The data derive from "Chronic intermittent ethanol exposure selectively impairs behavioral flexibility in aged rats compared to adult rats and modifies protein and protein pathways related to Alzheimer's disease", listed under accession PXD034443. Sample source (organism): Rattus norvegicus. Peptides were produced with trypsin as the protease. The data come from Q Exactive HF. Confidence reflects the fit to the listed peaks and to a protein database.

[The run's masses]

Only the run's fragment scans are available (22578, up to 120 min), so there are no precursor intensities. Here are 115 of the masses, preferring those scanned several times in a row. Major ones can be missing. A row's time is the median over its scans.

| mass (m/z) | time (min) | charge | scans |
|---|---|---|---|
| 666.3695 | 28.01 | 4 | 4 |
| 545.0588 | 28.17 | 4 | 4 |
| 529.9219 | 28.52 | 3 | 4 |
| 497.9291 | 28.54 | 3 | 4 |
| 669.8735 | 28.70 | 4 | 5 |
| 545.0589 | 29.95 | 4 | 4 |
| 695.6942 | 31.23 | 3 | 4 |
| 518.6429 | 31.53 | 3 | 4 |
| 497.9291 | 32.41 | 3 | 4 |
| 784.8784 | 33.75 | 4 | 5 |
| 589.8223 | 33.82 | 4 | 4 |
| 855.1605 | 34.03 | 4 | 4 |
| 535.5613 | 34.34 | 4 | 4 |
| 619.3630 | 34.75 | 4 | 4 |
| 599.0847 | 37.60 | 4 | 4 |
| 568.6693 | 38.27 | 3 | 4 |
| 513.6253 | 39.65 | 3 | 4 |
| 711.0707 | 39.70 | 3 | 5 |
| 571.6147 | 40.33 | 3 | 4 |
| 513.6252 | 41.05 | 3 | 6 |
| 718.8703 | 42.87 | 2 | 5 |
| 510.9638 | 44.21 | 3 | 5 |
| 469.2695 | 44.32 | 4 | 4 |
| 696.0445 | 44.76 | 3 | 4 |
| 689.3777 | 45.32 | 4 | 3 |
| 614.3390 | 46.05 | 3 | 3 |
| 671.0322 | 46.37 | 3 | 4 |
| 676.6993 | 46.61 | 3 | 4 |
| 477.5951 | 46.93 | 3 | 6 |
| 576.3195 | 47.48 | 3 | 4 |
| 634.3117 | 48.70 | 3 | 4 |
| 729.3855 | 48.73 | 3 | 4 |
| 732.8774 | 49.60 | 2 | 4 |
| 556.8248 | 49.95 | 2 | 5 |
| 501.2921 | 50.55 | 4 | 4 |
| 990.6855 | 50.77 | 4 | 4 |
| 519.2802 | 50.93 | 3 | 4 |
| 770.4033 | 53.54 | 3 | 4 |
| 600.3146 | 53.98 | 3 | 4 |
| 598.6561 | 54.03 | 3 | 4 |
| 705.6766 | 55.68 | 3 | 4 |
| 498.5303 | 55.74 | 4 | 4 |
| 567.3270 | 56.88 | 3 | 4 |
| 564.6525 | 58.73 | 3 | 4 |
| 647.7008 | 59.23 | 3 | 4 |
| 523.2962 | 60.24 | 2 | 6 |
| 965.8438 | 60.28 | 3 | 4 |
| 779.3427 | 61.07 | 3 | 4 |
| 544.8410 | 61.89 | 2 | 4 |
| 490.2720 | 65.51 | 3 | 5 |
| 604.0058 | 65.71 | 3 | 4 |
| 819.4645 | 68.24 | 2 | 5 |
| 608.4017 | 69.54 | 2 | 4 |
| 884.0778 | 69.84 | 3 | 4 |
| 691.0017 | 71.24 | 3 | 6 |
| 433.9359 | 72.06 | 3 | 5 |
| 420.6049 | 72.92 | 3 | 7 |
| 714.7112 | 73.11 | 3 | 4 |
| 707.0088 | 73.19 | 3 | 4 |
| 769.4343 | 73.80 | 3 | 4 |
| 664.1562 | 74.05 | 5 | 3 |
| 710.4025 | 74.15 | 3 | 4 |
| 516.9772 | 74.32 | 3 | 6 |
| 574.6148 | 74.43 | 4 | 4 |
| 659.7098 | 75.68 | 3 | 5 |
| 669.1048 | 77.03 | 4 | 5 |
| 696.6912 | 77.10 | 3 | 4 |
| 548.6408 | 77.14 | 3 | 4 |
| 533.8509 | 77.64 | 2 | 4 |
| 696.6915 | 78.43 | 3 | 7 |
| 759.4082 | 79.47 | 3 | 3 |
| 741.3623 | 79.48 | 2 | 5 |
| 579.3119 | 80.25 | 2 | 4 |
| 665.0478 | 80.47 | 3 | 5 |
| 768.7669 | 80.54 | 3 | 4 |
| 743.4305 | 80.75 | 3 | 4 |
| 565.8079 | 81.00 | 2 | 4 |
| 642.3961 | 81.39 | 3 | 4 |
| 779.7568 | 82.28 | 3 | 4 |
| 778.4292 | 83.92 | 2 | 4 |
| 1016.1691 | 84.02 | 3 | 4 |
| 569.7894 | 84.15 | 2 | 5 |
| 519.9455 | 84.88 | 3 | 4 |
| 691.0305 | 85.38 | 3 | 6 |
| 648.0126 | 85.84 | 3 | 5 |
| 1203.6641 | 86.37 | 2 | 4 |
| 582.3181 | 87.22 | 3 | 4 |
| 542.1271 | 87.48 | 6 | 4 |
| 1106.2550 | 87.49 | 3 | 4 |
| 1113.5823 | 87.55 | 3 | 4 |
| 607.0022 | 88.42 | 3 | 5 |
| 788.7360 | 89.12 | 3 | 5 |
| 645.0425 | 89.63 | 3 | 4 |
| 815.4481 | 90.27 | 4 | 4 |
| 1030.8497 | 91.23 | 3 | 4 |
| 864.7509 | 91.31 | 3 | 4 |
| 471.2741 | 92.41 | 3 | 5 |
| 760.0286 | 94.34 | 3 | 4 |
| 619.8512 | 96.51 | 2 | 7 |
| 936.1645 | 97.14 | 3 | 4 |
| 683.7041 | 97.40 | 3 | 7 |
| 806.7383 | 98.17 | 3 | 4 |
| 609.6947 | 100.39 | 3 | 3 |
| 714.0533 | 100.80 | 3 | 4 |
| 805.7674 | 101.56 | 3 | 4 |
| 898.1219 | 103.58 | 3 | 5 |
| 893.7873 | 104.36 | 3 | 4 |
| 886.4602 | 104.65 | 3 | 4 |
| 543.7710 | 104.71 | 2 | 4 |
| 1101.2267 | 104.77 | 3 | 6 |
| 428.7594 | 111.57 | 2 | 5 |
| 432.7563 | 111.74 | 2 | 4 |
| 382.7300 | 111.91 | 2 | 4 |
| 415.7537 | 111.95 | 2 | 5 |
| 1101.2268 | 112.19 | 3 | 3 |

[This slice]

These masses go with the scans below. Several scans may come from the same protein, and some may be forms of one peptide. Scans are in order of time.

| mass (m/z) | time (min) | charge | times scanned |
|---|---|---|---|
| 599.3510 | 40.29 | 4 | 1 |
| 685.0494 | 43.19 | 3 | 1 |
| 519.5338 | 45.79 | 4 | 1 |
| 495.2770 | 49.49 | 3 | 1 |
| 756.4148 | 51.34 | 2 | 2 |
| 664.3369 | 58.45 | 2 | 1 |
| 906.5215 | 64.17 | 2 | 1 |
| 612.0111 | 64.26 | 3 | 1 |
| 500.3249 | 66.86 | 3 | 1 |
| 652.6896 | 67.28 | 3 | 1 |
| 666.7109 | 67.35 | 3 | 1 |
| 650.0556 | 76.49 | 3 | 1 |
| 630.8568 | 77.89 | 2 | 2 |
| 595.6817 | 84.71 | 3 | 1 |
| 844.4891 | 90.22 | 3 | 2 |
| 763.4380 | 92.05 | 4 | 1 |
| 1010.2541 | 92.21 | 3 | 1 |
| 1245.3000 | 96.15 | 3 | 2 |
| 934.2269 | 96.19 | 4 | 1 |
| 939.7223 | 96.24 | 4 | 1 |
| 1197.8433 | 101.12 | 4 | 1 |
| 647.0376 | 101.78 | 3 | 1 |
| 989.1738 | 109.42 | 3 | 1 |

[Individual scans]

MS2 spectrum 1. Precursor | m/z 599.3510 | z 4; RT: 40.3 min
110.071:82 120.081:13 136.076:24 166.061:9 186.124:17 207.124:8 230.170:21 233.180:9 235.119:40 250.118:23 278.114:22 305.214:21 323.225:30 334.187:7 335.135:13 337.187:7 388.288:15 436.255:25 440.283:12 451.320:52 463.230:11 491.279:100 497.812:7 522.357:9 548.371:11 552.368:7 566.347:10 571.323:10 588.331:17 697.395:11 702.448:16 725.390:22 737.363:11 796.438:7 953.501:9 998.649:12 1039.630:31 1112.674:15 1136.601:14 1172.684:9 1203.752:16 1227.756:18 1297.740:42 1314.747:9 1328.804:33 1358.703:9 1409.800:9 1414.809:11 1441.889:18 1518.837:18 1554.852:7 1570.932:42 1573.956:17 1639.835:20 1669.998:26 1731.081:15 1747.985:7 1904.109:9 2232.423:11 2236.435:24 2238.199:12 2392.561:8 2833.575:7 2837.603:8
Candidate sequences: {"(+304.21)-ADPHVEITGTEGK(+304.21)K(+304.21)": "firm"}
Protein: Deoxynucleoside triphosphate triphosphohydrolase SAMHD1 (Samhd1, D3Z898)
Matched peaks: 491.279 is b2; 110.071 is imm H; 451.320 is y1; 1570.932 is y9; 1328.804 is y7; 1669.998 is y10; 725.390 is b4; 305.214 is whole tag; 1227.756 is y6; 1441.889 is y8; 588.331 is b3; 463.230 is internal-PHVE; 697.395 is a4; 953.501 is b6; 1904.109 is y12; 334.187 is internal-PHV

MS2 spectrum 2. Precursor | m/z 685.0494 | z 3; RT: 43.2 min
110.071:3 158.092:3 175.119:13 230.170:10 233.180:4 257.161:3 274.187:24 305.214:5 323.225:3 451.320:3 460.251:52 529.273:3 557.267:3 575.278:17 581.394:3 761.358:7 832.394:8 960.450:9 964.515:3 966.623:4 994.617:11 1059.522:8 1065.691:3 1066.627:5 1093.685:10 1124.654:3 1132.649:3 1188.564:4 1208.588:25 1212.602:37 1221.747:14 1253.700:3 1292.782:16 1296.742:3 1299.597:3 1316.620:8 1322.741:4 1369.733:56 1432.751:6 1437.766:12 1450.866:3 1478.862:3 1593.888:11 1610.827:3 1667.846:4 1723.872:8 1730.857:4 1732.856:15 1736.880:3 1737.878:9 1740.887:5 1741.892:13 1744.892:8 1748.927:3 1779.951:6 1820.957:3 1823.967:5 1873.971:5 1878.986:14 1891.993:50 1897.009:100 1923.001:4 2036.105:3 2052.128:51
Candidate sequences: {"(+304.21)-K(+304.21)QEVQAWDGEVR": "firm"}
Protein: Ubiquitin carboxyl-terminal hydrolase (Usp5, A6ILL7)
Matched peaks: 460.251 is y4; 274.187 is y2; 575.278 is y5; 1292.782 is b6; 1221.747 is b5; 175.119 is y1; 1593.888 is b8; 994.617 is b3; 1093.685 is b4; 960.450 is y8; 1059.522 is y9; 832.394 is y7; 1316.620 is y11; 761.358 is y6; 1779.951 is b10; 305.214 is whole tag; 1188.564 is y10; 966.623 is a3; 1478.862 is b7; 257.161 is y2-NH3; 1065.691 is a4; 557.267 is y5-H2O; 1299.597 is y11-NH3; 1450.866 is a7; 158.092 is y1-NH3

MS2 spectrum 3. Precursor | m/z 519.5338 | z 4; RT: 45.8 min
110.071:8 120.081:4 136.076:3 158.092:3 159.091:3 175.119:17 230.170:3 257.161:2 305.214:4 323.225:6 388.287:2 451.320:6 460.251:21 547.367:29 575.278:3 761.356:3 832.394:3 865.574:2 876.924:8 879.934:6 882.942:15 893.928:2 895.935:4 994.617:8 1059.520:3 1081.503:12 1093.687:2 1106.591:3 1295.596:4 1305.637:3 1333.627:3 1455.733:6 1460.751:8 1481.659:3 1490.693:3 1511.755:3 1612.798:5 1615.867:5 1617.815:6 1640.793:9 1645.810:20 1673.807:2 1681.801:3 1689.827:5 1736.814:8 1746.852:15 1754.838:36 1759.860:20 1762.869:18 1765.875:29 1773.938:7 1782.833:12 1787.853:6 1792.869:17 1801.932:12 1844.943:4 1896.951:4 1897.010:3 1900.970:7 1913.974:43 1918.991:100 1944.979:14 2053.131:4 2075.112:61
Candidate sequences: no peptide assigned

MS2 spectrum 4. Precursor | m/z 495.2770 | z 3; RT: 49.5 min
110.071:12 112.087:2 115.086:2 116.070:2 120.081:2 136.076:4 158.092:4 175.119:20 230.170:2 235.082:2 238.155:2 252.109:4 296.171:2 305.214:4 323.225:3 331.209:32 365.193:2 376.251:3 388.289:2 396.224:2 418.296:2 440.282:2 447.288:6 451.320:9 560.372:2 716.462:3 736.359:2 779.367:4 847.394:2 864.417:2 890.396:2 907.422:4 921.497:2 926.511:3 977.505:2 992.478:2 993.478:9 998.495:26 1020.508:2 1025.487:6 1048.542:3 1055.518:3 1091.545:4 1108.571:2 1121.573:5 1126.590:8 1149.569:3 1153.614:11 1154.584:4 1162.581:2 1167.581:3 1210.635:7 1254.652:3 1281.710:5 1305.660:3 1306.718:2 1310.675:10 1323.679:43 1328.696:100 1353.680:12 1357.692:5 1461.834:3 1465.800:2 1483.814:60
Candidate sequences: {"(+304.21)-AAIQSQLDGVR and a sodium ion in place of a proton (+21.982 Da), position not fixed by the fragments": "good"}
Protein: Exocyst complex component 3 (Exoc3, Q62825)
Matched peaks: 1483.814 is prec; 331.209 is y3; 175.119 is y1; 1153.614 is b8; 1210.635 is b9; 447.288 is b2; 305.214 is whole tag; 158.092 is y1-NH3; 1091.545 is y10-NH3; 779.367 is y7-NH3; 907.422 is y8-NH3; 376.251 is b1; 560.372 is b3; 112.087 is imm R-NH3; 1020.508 is y9-NH3; 1108.571 is y10

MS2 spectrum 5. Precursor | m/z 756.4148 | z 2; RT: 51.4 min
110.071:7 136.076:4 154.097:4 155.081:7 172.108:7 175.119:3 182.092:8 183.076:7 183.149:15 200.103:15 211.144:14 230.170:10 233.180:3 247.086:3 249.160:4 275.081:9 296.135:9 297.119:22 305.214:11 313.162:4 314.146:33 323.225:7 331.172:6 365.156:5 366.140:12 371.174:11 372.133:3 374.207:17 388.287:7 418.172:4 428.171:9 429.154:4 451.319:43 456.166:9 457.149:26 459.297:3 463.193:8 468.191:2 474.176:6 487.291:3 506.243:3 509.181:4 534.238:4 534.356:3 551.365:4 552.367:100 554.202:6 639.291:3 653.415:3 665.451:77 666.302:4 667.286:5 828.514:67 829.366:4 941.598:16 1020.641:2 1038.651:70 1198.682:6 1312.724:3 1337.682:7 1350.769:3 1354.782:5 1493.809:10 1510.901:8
Candidate sequences: {"QANC(+57.02)PLYITK(+304.21)": "firm"}
Protein: Dihydropyrimidinase-related protein 4 (Dpysl4, Q62951)
Matched peaks: 552.367 is y2; 665.451 is y3; 1038.651 is y6; 828.514 is y4; 451.319 is y1; 314.146 is b3; 457.149 is b4-NH3; 297.119 is b3-NH3; 374.207 is internal-PLY; 941.598 is y5; 200.103 is b2; 183.149 is internal-PL-CO; 211.144 is internal-PL; 371.174 is internal-C(+57.02)PL; 305.214 is whole tag; 275.081 is internal-NC(+57.02); 296.135 is b3-H2O; 456.166 is b4-H2O; 182.092 is b2-H2O; 183.076 is b2-NH3; 172.108 is a2; 474.176 is b4; 554.202 is b5-NH3; 1198.682 is y7; 667.286 is b6-NH3; 136.076 is imm Y; 829.366 is b7-H2O; 666.302 is b6-H2O; 534.238 is internal-C(+57.02)PLY; 1312.724 is y8; 247.086 is internal-NC(+57.02)-CO; 534.356 is y2-H2O; 487.291 is internal-PLYI; 372.133 is internal-NC(+57.02)P; 1020.641 is y6-H2O

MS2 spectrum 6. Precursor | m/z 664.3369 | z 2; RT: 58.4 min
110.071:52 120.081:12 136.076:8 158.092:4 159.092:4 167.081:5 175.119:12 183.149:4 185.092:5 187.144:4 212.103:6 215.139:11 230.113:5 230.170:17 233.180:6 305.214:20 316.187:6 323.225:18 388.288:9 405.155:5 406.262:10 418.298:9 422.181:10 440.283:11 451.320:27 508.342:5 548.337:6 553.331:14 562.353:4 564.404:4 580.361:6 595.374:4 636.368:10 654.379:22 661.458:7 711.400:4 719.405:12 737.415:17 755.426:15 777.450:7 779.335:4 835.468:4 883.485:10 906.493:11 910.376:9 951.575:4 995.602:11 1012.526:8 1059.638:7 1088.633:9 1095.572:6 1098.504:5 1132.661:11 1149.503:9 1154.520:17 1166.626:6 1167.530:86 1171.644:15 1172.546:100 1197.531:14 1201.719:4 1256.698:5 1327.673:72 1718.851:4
Candidate sequences: {"(+304.21)-LMDLEC(+57.02)SR": "good"}
Protein: Exocyst complex component 3 (Exoc3, Q62825)
Matched peaks: 1327.673 is prec; 305.214 is whole tag; 175.119 is y1; 906.493 is b5; 422.181 is y3; 636.368 is a3; 418.298 is b1; 910.376 is y7; 777.450 is b4; 405.155 is y3-NH3; 158.092 is y1-NH3; 779.335 is y6

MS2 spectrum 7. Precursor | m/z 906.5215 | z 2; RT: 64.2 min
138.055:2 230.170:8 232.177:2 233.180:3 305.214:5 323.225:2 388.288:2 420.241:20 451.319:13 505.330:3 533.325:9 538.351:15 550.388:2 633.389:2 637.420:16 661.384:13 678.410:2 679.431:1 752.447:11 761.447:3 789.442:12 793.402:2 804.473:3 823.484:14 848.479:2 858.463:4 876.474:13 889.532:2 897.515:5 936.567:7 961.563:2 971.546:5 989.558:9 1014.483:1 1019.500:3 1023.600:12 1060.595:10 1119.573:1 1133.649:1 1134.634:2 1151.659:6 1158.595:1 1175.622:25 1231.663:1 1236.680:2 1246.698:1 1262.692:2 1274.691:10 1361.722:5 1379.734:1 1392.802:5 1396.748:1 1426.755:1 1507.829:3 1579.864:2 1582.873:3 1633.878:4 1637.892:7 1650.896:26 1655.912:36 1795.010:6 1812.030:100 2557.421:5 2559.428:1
Candidate sequences: {"(+304.21)-DIQQSLADVSK(+304.21)": "firm"}
Protein: Exocyst complex component 3 (Exoc3, Q62825)
Matched peaks: 1812.030 is prec; 1175.622 is b8; 420.241 is b1; 637.420 is y3; 538.351 is y2; 823.484 is y5; 661.384 is b3; 451.319 is y1; 876.474 is b5; 789.442 is b4; 1023.600 is y7; 752.447 is y4; 1060.595 is b7; 1274.691 is b9; 989.558 is b6; 533.325 is b2; 936.567 is y6; 1151.659 is y8; 305.214 is whole tag; 971.546 is b6-H2O; 1392.802 is y10; 1361.722 is b10; 897.515 is prec-H2O++; 858.463 is b5-H2O; 761.447 is a4; 505.330 is a2; 961.563 is a6; 1134.634 is y8-NH3; 1262.692 is y9-NH3; 633.389 is a3; 848.479 is a5; 1158.595 is b8-NH3; 1246.698 is a9; 1133.649 is y8-H2O

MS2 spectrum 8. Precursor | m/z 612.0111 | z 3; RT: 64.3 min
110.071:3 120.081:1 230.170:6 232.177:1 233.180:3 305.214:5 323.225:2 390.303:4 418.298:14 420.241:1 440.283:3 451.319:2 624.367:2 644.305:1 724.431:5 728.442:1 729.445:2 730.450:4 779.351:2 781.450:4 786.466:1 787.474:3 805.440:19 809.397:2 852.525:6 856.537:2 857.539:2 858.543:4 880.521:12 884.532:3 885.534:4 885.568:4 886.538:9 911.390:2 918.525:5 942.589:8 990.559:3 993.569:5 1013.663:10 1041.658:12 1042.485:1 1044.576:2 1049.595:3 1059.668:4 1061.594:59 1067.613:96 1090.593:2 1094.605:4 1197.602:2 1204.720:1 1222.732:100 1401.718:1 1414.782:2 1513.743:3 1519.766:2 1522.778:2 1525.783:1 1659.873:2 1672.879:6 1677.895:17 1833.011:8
Candidate sequences: no peptide assigned

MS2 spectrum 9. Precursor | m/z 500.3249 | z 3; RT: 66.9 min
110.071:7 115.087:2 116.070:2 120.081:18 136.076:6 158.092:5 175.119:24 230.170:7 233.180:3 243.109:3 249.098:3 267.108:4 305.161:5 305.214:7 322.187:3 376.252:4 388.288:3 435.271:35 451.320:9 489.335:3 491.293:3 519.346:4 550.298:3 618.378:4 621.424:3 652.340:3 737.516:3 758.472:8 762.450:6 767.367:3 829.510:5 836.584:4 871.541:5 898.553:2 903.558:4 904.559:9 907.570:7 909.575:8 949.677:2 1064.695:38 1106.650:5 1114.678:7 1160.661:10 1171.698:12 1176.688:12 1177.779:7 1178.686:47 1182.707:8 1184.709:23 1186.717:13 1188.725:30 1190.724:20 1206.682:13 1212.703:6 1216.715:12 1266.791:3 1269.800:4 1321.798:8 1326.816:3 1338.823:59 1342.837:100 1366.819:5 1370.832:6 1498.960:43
Candidate sequences: {"(+304.21)-K(+304.21)VLDIFR": "firm"}
Protein: Deoxynucleoside triphosphate triphosphohydrolase SAMHD1 (Samhd1, D3Z898)
Matched peaks: 1498.960 is prec; 1064.695 is b4; 435.271 is y3; 175.119 is y1; 120.081 is imm F; 1177.779 is b5; 305.214 is whole tag; 762.450 is y6; 305.161 is y2-NH3; 158.092 is y1-NH3; 836.584 is b2; 737.516 is b1; 322.187 is y2; 550.298 is y4; 949.677 is b3

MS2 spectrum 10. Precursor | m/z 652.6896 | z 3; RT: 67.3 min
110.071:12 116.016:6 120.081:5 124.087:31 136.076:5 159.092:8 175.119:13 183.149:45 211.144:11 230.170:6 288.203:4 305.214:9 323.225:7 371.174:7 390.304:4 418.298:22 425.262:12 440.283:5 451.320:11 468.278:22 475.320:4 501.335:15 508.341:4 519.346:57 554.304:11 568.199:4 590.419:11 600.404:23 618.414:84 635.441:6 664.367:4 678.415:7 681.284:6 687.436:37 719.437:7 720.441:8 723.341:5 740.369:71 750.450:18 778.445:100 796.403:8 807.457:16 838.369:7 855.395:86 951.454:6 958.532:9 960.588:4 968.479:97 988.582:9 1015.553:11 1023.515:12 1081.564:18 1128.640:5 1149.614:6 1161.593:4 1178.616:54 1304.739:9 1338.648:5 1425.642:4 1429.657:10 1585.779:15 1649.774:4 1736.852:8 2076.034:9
Candidate sequences: {"(+304.21)-LTVC(+57.02)PIIDGEEHLR": "firm"}
Protein: Leucine-rich repeat-containing protein 49 (Lrrc49, F7FG58)
Matched peaks: 778.445 is b4; 968.479 is y8; 855.395 is y7; 618.414 is b3; 740.369 is y6; 519.346 is b2; 1178.616 is y10; 183.149 is internal-PI-CO; 600.404 is b3-H2O; 418.298 is b1; 1081.564 is y9; 750.450 is a4; 501.335 is b2-H2O; 175.119 is y1; 425.262 is y3; 110.071 is imm H; 211.144 is internal-PI; 554.304 is y4; 590.419 is a3; 988.582 is b6; 305.214 is whole tag; 838.369 is y7-NH3; 371.174 is internal-C(+57.02)PI; 951.454 is y8-NH3; 1338.648 is y11; 723.341 is y6-NH3; 288.203 is y2; 1161.593 is y10-NH3; 390.304 is a1; 960.588 is a6

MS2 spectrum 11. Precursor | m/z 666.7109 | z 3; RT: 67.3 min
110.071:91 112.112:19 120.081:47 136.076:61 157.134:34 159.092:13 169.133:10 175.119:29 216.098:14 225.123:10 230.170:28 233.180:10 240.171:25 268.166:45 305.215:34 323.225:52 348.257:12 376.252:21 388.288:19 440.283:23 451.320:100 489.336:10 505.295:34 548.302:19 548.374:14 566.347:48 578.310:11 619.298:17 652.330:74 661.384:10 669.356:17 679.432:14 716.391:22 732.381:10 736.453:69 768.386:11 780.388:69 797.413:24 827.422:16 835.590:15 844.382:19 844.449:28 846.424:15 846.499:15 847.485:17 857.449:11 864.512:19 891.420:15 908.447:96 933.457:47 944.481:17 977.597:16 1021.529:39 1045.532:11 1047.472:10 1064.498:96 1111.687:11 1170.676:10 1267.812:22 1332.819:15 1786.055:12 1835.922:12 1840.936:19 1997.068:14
Candidate sequences: {"(+304.21)-AEM(+15.99)QQILQGLDK(+304.21)": "firm"}
Protein: Argininosuccinate lyase (Asl, P20673)
Matched peaks: 451.320 is y1; 908.447 is b5; 652.330 is b3; 780.388 is b4; 736.453 is y4; 566.347 is y2; 1021.529 is b6; 305.215 is whole tag; 505.295 is b2; 844.449 is b5-CH4SO; 716.391 is b4-CH4SO; 376.252 is b1; 864.512 is y5; 847.485 is y5-NH3; 977.597 is y6; 891.420 is b5-NH3; 846.499 is y5-H2O; 679.432 is y3; 348.257 is a1

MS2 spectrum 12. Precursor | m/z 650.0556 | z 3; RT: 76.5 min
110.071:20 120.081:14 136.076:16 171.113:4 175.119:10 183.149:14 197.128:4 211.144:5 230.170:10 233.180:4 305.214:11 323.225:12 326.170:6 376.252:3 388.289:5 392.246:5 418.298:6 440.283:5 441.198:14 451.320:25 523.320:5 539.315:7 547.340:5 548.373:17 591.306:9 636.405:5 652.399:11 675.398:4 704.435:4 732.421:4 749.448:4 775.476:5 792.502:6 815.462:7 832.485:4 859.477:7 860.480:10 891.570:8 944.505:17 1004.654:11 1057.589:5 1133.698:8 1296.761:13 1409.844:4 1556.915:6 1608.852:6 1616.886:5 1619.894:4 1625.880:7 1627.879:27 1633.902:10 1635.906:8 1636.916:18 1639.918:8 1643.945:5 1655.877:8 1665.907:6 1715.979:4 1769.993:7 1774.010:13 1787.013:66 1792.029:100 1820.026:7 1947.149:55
Candidate sequences: {"(+304.21)-SFLYEIVANK(+304.21)R": "firm"}
Protein: Deoxynucleoside triphosphate triphosphohydrolase SAMHD1 (Samhd1, D3Z898)
Matched peaks: 944.505 is b5; 136.076 is imm Y; 120.081 is imm F; 1296.761 is y8; 1004.654 is y6; 652.399 is b3; 305.214 is whole tag; 175.119 is y1; 1133.698 is y7; 891.570 is y5; 815.462 is b4; 539.315 is b2; 792.502 is y4; 1556.915 is y10; 1057.589 is b6; 775.476 is y4-NH3; 392.246 is b1; 1409.844 is y9; 704.435 is y3-NH3

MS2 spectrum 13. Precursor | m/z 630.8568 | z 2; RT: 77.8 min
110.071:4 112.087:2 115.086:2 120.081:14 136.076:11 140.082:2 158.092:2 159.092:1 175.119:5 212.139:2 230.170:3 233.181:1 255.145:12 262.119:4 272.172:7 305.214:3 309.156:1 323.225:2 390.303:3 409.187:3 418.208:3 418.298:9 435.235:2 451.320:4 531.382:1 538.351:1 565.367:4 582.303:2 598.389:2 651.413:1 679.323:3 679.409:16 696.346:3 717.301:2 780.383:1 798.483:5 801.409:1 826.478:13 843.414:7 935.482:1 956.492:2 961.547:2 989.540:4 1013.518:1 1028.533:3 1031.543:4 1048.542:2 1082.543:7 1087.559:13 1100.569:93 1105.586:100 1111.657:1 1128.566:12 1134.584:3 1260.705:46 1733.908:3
Candidate sequences: {"(+304.21)-IFNFYPR": "firm"}
Protein: Dihydropyrimidinase-related protein 4 (Dpysl4, Q62951)
Matched peaks: 1260.705 is prec; 679.409 is b3; 120.081 is imm F; 826.478 is b4; 255.145 is y2-NH3; 136.076 is imm Y; 418.298 is b1; 843.414 is y6; 272.172 is y2; 798.483 is a4; 175.119 is y1; 989.540 is b5; 565.367 is b2; 390.303 is a1; 305.214 is whole tag; 409.187 is internal-FNF; 696.346 is y5; 679.323 is y5-NH3; 418.208 is y3-NH3; 435.235 is y3; 961.547 is a5; 582.303 is y4; 112.087 is imm R-NH3; 158.092 is y1-NH3; 651.413 is a3

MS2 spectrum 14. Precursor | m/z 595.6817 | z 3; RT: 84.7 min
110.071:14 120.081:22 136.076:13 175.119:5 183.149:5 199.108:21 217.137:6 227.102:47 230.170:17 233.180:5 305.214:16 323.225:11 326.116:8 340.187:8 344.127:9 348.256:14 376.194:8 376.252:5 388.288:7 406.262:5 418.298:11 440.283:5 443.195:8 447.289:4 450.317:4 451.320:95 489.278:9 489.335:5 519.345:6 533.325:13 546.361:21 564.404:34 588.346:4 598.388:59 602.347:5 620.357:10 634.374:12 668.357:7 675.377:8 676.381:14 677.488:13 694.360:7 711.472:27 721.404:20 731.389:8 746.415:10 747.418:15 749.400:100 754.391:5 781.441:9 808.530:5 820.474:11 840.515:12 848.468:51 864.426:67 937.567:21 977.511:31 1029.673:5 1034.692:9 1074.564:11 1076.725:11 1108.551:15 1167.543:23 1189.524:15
Candidate sequences: {"(+304.21)-LDSEVPEIFK(+304.21)": "firm"}
Protein: Prospero homeobox 1 (Prox1, A0A8I6A8R7)
Matched peaks: 749.400 is b4; 451.320 is y1; 598.388 is y2; 848.468 is b5; 227.102 is internal-PE; 711.472 is y3; 120.081 is imm F; 199.108 is internal-PE-CO; 937.567 is y5; 721.404 is a4; 305.214 is whole tag; 533.325 is b2; 840.515 is y4; 418.298 is b1; 1074.564 is b7; 820.474 is a5; 620.357 is b3; 340.187 is internal-PEI; 731.389 is b4-H2O; 602.347 is b3-H2O

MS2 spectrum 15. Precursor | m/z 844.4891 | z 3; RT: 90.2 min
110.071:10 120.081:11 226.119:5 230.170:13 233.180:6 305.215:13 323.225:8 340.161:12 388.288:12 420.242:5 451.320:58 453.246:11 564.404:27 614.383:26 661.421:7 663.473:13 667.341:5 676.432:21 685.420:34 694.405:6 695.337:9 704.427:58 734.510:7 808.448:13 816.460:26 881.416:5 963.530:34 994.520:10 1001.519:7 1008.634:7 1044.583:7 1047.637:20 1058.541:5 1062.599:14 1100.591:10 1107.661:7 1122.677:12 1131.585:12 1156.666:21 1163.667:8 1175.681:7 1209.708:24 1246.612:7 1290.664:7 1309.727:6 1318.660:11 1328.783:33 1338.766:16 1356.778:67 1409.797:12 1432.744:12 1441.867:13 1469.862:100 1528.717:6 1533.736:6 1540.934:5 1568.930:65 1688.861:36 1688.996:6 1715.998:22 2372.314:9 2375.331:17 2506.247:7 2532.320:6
Candidate sequences: {"(+304.21)-DK(+304.21)GVNSFLVFMAYK(+304.21)": "firm"}
Protein: Dihydropyrimidinase-related protein 4 (Dpysl4, Q62951)
Matched peaks: 1469.862 is b8; 1356.778 is b7; 1568.930 is b9; 451.320 is y1; 963.530 is y5; 685.420 is y3; 1328.783 is a7; 614.383 is y2; 816.460 is y4; 1209.708 is b6; 1715.998 is b10; 1338.766 is b7-H2O; 1062.599 is y6; 1441.867 is a8; 305.215 is whole tag; 1122.677 is b5; 120.081 is imm F; 1175.681 is y7; 1008.634 is b4; 1540.934 is a9; 420.242 is b1

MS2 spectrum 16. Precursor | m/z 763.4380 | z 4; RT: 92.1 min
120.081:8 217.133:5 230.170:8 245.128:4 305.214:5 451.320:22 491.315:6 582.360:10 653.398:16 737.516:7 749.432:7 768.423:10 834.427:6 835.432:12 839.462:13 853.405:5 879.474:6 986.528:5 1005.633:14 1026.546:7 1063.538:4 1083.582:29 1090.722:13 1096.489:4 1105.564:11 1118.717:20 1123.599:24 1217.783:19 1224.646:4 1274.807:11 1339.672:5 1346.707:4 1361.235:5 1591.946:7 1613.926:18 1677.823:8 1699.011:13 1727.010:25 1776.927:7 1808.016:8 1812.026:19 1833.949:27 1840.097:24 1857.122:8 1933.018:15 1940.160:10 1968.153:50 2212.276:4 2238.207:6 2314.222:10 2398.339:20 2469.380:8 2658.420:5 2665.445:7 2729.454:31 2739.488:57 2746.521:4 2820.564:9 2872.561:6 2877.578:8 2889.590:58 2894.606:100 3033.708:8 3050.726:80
Candidate sequences: unknown

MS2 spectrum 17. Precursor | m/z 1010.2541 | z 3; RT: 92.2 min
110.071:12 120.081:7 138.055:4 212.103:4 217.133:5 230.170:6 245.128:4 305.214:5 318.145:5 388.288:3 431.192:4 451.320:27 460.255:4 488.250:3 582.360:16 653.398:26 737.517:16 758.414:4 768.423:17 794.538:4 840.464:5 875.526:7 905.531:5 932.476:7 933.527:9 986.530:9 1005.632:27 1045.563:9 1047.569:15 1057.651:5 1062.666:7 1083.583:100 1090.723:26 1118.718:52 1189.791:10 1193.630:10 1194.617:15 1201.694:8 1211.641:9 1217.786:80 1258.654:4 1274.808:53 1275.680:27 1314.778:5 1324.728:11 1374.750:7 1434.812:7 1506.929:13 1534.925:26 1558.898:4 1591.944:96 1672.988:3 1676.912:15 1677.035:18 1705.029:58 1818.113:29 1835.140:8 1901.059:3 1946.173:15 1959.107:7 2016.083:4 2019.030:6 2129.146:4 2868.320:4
Candidate sequences: {"(+304.21)-K(+304.21)GPNIVGPYGILQPFADAMK(+304.21)": "firm"}
Protein: NADH-ubiquinone oxidoreductase chain 1 (Mt-nd1, P03889)
Matched peaks: 1083.583 is y7; 1591.944 is b10; 1217.786 is b6; 1705.029 is b11; 1274.808 is b7; 1118.718 is b5; 1818.113 is b12; 1005.632 is b4; 451.320 is y1; 1090.723 is a5; 653.398 is y3; 1534.925 is b9; 1677.035 is a11; 768.423 is y4; 582.360 is y2; 737.517 is b1; 1946.173 is b13; 1194.617 is y8-NH3; 1506.929 is a9; 1324.728 is y9; 1189.791 is a6; 1193.630 is y8-H2O; 986.530 is y6; 1211.641 is y8; 120.081 is imm F; 305.214 is whole tag; 217.133 is internal-PF-CO; 318.145 is internal-GPY; 794.538 is b2; 431.192 is internal-PFAD; 245.128 is internal-PF; 212.103 is internal-PN

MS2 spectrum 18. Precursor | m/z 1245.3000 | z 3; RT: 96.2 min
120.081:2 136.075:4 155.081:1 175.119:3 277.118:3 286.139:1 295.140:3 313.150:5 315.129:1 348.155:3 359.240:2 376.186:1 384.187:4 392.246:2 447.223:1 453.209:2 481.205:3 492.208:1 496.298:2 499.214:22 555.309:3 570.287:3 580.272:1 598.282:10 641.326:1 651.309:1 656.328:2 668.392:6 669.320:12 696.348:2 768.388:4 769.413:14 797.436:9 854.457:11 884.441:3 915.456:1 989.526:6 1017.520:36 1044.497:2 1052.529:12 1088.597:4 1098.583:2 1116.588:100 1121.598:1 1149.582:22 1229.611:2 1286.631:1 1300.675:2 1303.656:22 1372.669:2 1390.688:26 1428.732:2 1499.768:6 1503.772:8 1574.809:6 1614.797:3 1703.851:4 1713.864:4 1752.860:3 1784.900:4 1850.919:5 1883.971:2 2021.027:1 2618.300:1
Candidate sequences: {"(+304.21)-SYIEGYVPSQADVAVFEAISGPPPADLC(+57.02)HALR": "firm"}
Protein: Elongation factor 1-beta (Eef1b2, A6IPG1)
Matched peaks: 1116.588 is b7; 1017.520 is b6; 1390.688 is y13; 1149.582 is y10; 1303.656 is y12; 499.214 is internal-PSQAD; 769.413 is y6; 1052.529 is y9; 854.457 is b5; 598.282 is internal-PSQADV; 797.436 is b4; 1503.772 is y14; 668.392 is b3; 1499.768 is b11; 1574.809 is y15; 989.526 is a6; 313.150 is internal-PSQ; 1850.919 is y17; 1784.900 is b14; 384.187 is internal-PSQA; 136.075 is imm Y; 1713.864 is b13; 1703.851 is y16; 1088.597 is a7; 1614.797 is b12; 555.309 is b2; 277.118 is internal-FE; 348.155 is internal-FEA; 295.140 is internal-PSQ-H2O; 884.441 is y7; 175.119 is y1; 120.081 is imm F; 1300.675 is b9; 656.328 is y5; 1372.669 is y13-H2O; 1428.732 is b10; 1229.611 is y11-NH3; 392.246 is b1; 496.298 is y4; 1098.583 is b7-H2O; 359.240 is y3; 1883.971 is b15; 447.223 is internal-YVPS; 376.186 is internal-VFE; 286.139 is internal-ADV; 2021.027 is y19; 1286.631 is y12-NH3; 2618.300 is y25; 155.081 is internal-GP; 315.129 is internal-QAD

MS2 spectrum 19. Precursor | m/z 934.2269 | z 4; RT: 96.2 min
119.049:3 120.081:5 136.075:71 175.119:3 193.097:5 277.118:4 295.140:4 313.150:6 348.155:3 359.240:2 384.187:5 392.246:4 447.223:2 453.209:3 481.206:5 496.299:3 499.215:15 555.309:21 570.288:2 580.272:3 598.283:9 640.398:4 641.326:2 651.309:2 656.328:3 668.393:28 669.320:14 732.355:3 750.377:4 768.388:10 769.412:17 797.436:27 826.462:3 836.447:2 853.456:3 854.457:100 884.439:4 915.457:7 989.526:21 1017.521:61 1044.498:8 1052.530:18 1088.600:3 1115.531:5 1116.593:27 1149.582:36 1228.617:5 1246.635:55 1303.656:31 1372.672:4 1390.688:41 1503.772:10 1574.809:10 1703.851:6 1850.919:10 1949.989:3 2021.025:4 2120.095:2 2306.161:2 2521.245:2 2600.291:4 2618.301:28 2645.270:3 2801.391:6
The same neutral mass as scan 18, in a different charge state and at about the same time. Recurring here: scan 18's y12, y13, y14, y15, y16, y17, y19 and y25.
Candidate sequences: {"(+304.21)-SYIEGYVPSQADVAVFEAISGPPPADLC(+57.02)HALR": "firm"}
Protein: Elongation factor 1-beta (Eef1b2, A6IPG1)
Matched peaks: 854.457 is b5; 136.075 is imm Y; 1017.521 is b6; 1246.635 is y11; 1390.688 is y13; 1149.582 is y10; 1303.656 is y12; 2618.301 is y25; 668.393 is b3; 1116.593 is b7; 797.436 is b4; 989.526 is a6; 555.309 is b2; 1052.530 is y9; 769.412 is y6; 499.215 is internal-PSQAD; 1850.919 is y17; 1503.772 is y14; 1574.809 is y15; 598.283 is internal-PSQADV; 1703.851 is y16; 313.150 is internal-PSQ; 384.187 is internal-PSQA; 1228.617 is y11-H2O; 120.081 is imm F; 295.140 is internal-PSQ-H2O; 2021.025 is y19; 392.246 is b1; 884.439 is y7; 1372.672 is y13-H2O; 2600.291 is y25-H2O; 277.118 is internal-FE; 640.398 is a3; 175.119 is y1; 826.462 is a5; 656.328 is y5; 1088.600 is a7; 348.155 is internal-FEA; 496.299 is y4; 1949.989 is y18; 2120.095 is y20; 359.240 is y3; 836.447 is b5-H2O; 447.223 is internal-YVPS; 2306.161 is y22; 2521.245 is y24

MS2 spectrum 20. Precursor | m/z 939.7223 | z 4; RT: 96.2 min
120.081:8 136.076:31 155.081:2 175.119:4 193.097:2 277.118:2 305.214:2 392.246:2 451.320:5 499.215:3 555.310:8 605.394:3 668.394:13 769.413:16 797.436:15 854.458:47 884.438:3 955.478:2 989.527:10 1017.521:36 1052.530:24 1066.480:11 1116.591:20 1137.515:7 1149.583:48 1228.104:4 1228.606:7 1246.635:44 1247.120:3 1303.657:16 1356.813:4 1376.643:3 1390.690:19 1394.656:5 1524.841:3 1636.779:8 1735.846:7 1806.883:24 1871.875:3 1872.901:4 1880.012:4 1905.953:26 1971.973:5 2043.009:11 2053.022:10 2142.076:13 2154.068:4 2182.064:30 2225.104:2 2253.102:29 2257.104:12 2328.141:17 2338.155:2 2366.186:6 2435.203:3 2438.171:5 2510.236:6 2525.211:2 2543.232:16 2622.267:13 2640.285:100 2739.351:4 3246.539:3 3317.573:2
Against scan 19, the neutral mass is about 21.98 Da heavier. The peaks in common include that scan's y1, y6, y7, y9, y10, y11, y12 and y13. Moved by the same mass: scan 19's y22 to 2328.141, y24 to 2543.232, y25 to 2640.285.
Candidate sequences: {"(+304.21)-SYIEGYVPSQADVAVFEAISGPPPADLC(+57.02)HALR plus a sodium ion in place of a proton (+21.982 Da), site not determined": "good"}
Protein: Elongation factor 1-beta (Eef1b2, A6IPG1)
Matched peaks: 2640.285 is y25; 1149.583 is y10; 854.458 is b5; 1246.635 is y11; 1017.521 is b6; 136.076 is imm Y; 2182.064 is b17; 2253.102 is b18; 1905.953 is b15; 1052.530 is y9; 1806.883 is b14; 1116.591 is b7; 1390.690 is y13; 2328.141 is y22; 1303.657 is y12; 769.413 is y6; 2543.232 is y24; 797.436 is b4; 668.394 is b3; 2622.267 is y25-H2O; 2257.104 is y21; 989.527 is a6; 2053.022 is b16; 1636.779 is b12; 555.310 is b2; 120.081 is imm F; 1228.606 is y23++; 1735.846 is b13; 2510.236 is b21; 2366.186 is b19; 2438.171 is y23-H2O; 2154.068 is a17; 175.119 is y1; 2739.351 is y26; 2435.203 is b20-H2O; 884.438 is y7; 392.246 is b1; 305.214 is whole tag; 955.478 is y8; 277.118 is internal-FE; 2525.211 is y24-H2O; 155.081 is internal-GP; 2225.104 is a18

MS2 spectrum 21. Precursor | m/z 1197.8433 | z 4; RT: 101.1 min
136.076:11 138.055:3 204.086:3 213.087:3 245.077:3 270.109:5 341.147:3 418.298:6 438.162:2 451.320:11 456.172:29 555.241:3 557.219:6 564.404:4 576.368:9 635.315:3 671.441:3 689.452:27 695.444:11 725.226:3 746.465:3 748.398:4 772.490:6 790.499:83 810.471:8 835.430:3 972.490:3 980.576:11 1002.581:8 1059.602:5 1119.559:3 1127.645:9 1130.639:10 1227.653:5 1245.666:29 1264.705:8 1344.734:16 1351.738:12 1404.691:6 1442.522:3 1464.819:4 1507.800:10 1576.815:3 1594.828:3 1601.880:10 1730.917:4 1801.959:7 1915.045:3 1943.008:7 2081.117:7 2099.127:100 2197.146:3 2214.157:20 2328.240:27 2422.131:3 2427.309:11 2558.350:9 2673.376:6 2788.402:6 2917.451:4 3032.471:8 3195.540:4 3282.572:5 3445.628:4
Candidate sequences: {"(+304.21)-LGTITPDGADVYSYDEDDMVLDPSLAEHLSHFGIDMLK(+304.21)": "firm"}
Protein: Ubiquitin carboxyl-terminal hydrolase (Usp5, A6ILL7)
Matched peaks: 2099.127 is y16; 790.499 is b5; 1245.666 is b10; 456.172 is internal-PDGAD; 689.452 is b4; 2214.157 is y17; 1344.734 is b11; 1351.738 is y9; 980.576 is y6; 451.320 is y1; 136.076 is imm Y; 695.444 is y3; 1130.639 is b9; 1601.880 is y11; 1507.800 is b12; 1127.645 is y7; 576.368 is b3; 1002.581 is b7; 1264.705 is y8; 810.471 is y4; 2081.117 is y16-H2O; 1801.959 is y13; 772.490 is b5-H2O; 418.298 is b1; 1059.602 is b8; 270.109 is internal-PDG; 1227.653 is b10-H2O; 1464.819 is y10; 1730.917 is y12; 564.404 is y2; 555.241 is internal-PDGADV; 341.147 is internal-PDGA; 1594.828 is b13; 1576.815 is b13-H2O; 635.315 is internal-PSLAEH; 671.441 is b4-H2O; 2197.146 is y17-NH3; 245.077 is internal-DE; 213.087 is internal-PD; 1915.045 is y14

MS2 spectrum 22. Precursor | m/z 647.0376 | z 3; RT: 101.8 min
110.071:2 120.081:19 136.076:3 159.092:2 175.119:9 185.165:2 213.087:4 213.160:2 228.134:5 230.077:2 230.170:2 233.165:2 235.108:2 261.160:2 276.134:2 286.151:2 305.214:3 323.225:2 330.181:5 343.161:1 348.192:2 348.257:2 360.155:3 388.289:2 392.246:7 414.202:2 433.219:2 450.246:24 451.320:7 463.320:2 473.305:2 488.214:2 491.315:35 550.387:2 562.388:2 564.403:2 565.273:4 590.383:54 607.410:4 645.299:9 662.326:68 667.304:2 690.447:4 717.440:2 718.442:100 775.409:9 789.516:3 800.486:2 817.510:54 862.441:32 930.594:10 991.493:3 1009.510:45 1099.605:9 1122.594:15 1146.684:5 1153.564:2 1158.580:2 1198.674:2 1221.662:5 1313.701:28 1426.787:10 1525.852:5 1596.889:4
Candidate sequences: {"(+304.21)-SVVQVLFSIPDFQR": "firm"}
Protein: Ubiquitin carboxyl-terminal hydrolase (Usp5, A6ILL7)
Matched peaks: 718.442 is b4; 662.326 is y5; 590.383 is b3; 817.510 is b5; 1009.510 is y8; 491.315 is b2; 862.441 is y7; 450.246 is y3; 120.081 is imm F; 1122.594 is y9; 930.594 is b6; 775.409 is y6; 645.299 is y5-NH3; 175.119 is y1; 392.246 is b1; 330.181 is internal-LFS-H2O; 1146.684 is b8-H2O; 1221.662 is y10; 228.134 is internal-VQ; 213.087 is internal-PD; 690.447 is a4; 565.273 is y4; 789.516 is a5; 305.214 is whole tag; 991.493 is y8-H2O; 360.155 is internal-PDF; 463.320 is a2; 488.214 is internal-PDFQ; 562.388 is a3; 233.165 is internal-LF-CO; 473.305 is b2-H2O; 286.151 is y2-NH3; 433.219 is y3-NH3; 185.165 is internal-VL-CO; 800.486 is b5-NH3; 235.108 is internal-FS; 276.134 is internal-FQ; 261.160 is internal-LF; 213.160 is internal-VL; 348.192 is internal-LFS

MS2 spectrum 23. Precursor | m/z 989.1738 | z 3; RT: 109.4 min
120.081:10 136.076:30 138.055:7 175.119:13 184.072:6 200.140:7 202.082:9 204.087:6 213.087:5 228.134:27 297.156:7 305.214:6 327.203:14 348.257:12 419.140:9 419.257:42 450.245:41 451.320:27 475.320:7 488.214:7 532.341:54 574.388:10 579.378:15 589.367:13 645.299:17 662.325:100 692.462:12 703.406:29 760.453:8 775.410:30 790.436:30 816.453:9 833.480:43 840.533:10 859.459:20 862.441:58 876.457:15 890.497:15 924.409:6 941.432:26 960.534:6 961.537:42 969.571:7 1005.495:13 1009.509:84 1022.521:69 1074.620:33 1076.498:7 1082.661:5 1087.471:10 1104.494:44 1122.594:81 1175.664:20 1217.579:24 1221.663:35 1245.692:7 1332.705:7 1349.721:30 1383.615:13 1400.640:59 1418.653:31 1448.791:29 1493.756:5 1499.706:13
Relative to scan 22, the neutral mass is about 1026.41 Da heavier. The peaks in common include scan 22's y1, y3, y5, y6, y7, y8, y9 and y10. Shifted by that mass: scan 22's b1 to 1418.653 (b10 here).
Candidate sequences: {"(+304.21)-NLGNSC(+47.98)YLNSVVQVLFSIPDFQR": "good"}
Protein: Ubiquitin carboxyl-terminal hydrolase (Usp5, A6ILL7)
Matched peaks: 662.325 is y5; 1009.509 is y8; 1122.594 is y9; 1400.640 is b10-H2O; 862.441 is y7; 532.341 is b2; 1104.494 is b7; 419.257 is b1; 450.245 is y3; 1221.663 is y10; 1418.653 is b10; 136.076 is imm Y; 1349.721 is y11; 790.436 is b5; 775.410 is y6; 1448.791 is y12; 703.406 is b4; 228.134 is internal-LN; 941.432 is b6; 1217.579 is b8; 645.299 is y5-NH3; 327.203 is internal-VVQ; 175.119 is y1; 1499.706 is b11-H2O; 589.367 is b3; 1087.471 is b7-NH3; 120.081 is imm F; 202.082 is internal-NS; 1332.705 is y11-NH3; 1076.498 is a7; 200.140 is internal-LN-CO; 488.214 is internal-PDFQ; 924.409 is b6-NH3; 184.072 is internal-NS-H2O; 305.214 is whole tag; 213.087 is internal-PD

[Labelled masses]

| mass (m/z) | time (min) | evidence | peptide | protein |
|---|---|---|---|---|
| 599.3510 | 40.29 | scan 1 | (+304.21)-ADPHVEITGTEGK(+304.21)K(+304.21) | Samhd1 |
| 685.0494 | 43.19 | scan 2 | (+304.21)-K(+304.21)QEVQAWDGEVR | Usp5 |
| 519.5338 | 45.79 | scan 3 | not assigned | - |
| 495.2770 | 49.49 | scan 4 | (+304.21)-AAIQSQLDGVR, carrying a sodium ion in place of a proton (+21.982 Da) at an undetermined site | Exoc3 |
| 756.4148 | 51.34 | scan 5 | QANC(+57.02)PLYITK(+304.21) | Dpysl4 |
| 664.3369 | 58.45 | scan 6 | (+304.21)-LMDLEC(+57.02)SR | Exoc3 |
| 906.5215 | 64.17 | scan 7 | (+304.21)-DIQQSLADVSK(+304.21) | Exoc3 |
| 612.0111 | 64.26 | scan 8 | not assigned | - |
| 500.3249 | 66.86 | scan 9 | (+304.21)-K(+304.21)VLDIFR | Samhd1 |
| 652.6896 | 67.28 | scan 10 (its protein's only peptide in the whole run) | (+304.21)-LTVC(+57.02)PIIDGEEHLR | Lrrc49 (rests on one peptide) |
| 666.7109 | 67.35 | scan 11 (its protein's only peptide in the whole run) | (+304.21)-AEM(+15.99)QQILQGLDK(+304.21) | Asl (rests on one peptide) |
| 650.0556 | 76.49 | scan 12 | (+304.21)-SFLYEIVANK(+304.21)R | Samhd1 |
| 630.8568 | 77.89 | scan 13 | (+304.21)-IFNFYPR | Dpysl4 |
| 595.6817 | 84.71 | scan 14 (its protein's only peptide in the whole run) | (+304.21)-LDSEVPEIFK(+304.21) | Prox1 (rests on one peptide) |
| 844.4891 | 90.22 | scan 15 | (+304.21)-DK(+304.21)GVNSFLVFMAYK(+304.21) | Dpysl4 |
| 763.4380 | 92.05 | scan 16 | not assigned | - |
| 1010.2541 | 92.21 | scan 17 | (+304.21)-K(+304.21)GPNIVGPYGILQPFADAMK(+304.21) | Mt-nd1 |
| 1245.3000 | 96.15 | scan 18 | (+304.21)-SYIEGYVPSQADVAVFEAISGPPPADLC(+57.02)HALR | Eef1b2 |
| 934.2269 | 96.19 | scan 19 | (+304.21)-SYIEGYVPSQADVAVFEAISGPPPADLC(+57.02)HALR | Eef1b2 |
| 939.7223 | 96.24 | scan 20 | (+304.21)-SYIEGYVPSQADVAVFEAISGPPPADLC(+57.02)HALR + a sodium ion in place of a proton (+21.982 Da) (site open) | Eef1b2 |
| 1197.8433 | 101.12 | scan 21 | (+304.21)-LGTITPDGADVYSYDEDDMVLDPSLAEHLSHFGIDMLK(+304.21) | Usp5 |
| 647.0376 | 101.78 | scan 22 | (+304.21)-SVVQVLFSIPDFQR | Usp5 |
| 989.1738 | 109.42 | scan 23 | (+304.21)-NLGNSC(+47.98)YLNSVVQVLFSIPDFQR | Usp5 |

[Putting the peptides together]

- Scans 1, 9 and 12: 3 peptides of Deoxynucleoside triphosphate triphosphohydrolase SAMHD1 (Samhd1, D3Z898). These scans cover residues 62-68, 294-304 and 398-411 of its 620 residues.
- Scans 2, 21, 22 and 23: 4 peptides of Ubiquitin carboxyl-terminal hydrolase (Usp5, A6ILL7). These scans cover residues 163-174, 248-285 and 330-352 of its 858 residues.
- Scans 4, 6 and 7: 3 peptides of Exocyst complex component 3 (Exoc3, Q62825). These scans cover residues 59-69, 84-94 and 155-162 of its 755 residues.
- Scans 5, 13 and 15: 3 peptides of Dihydropyrimidinase-related protein 4 (Dpysl4, Q62951). These scans cover residues 150-163, 237-246 and 383-389 of its 564 residues.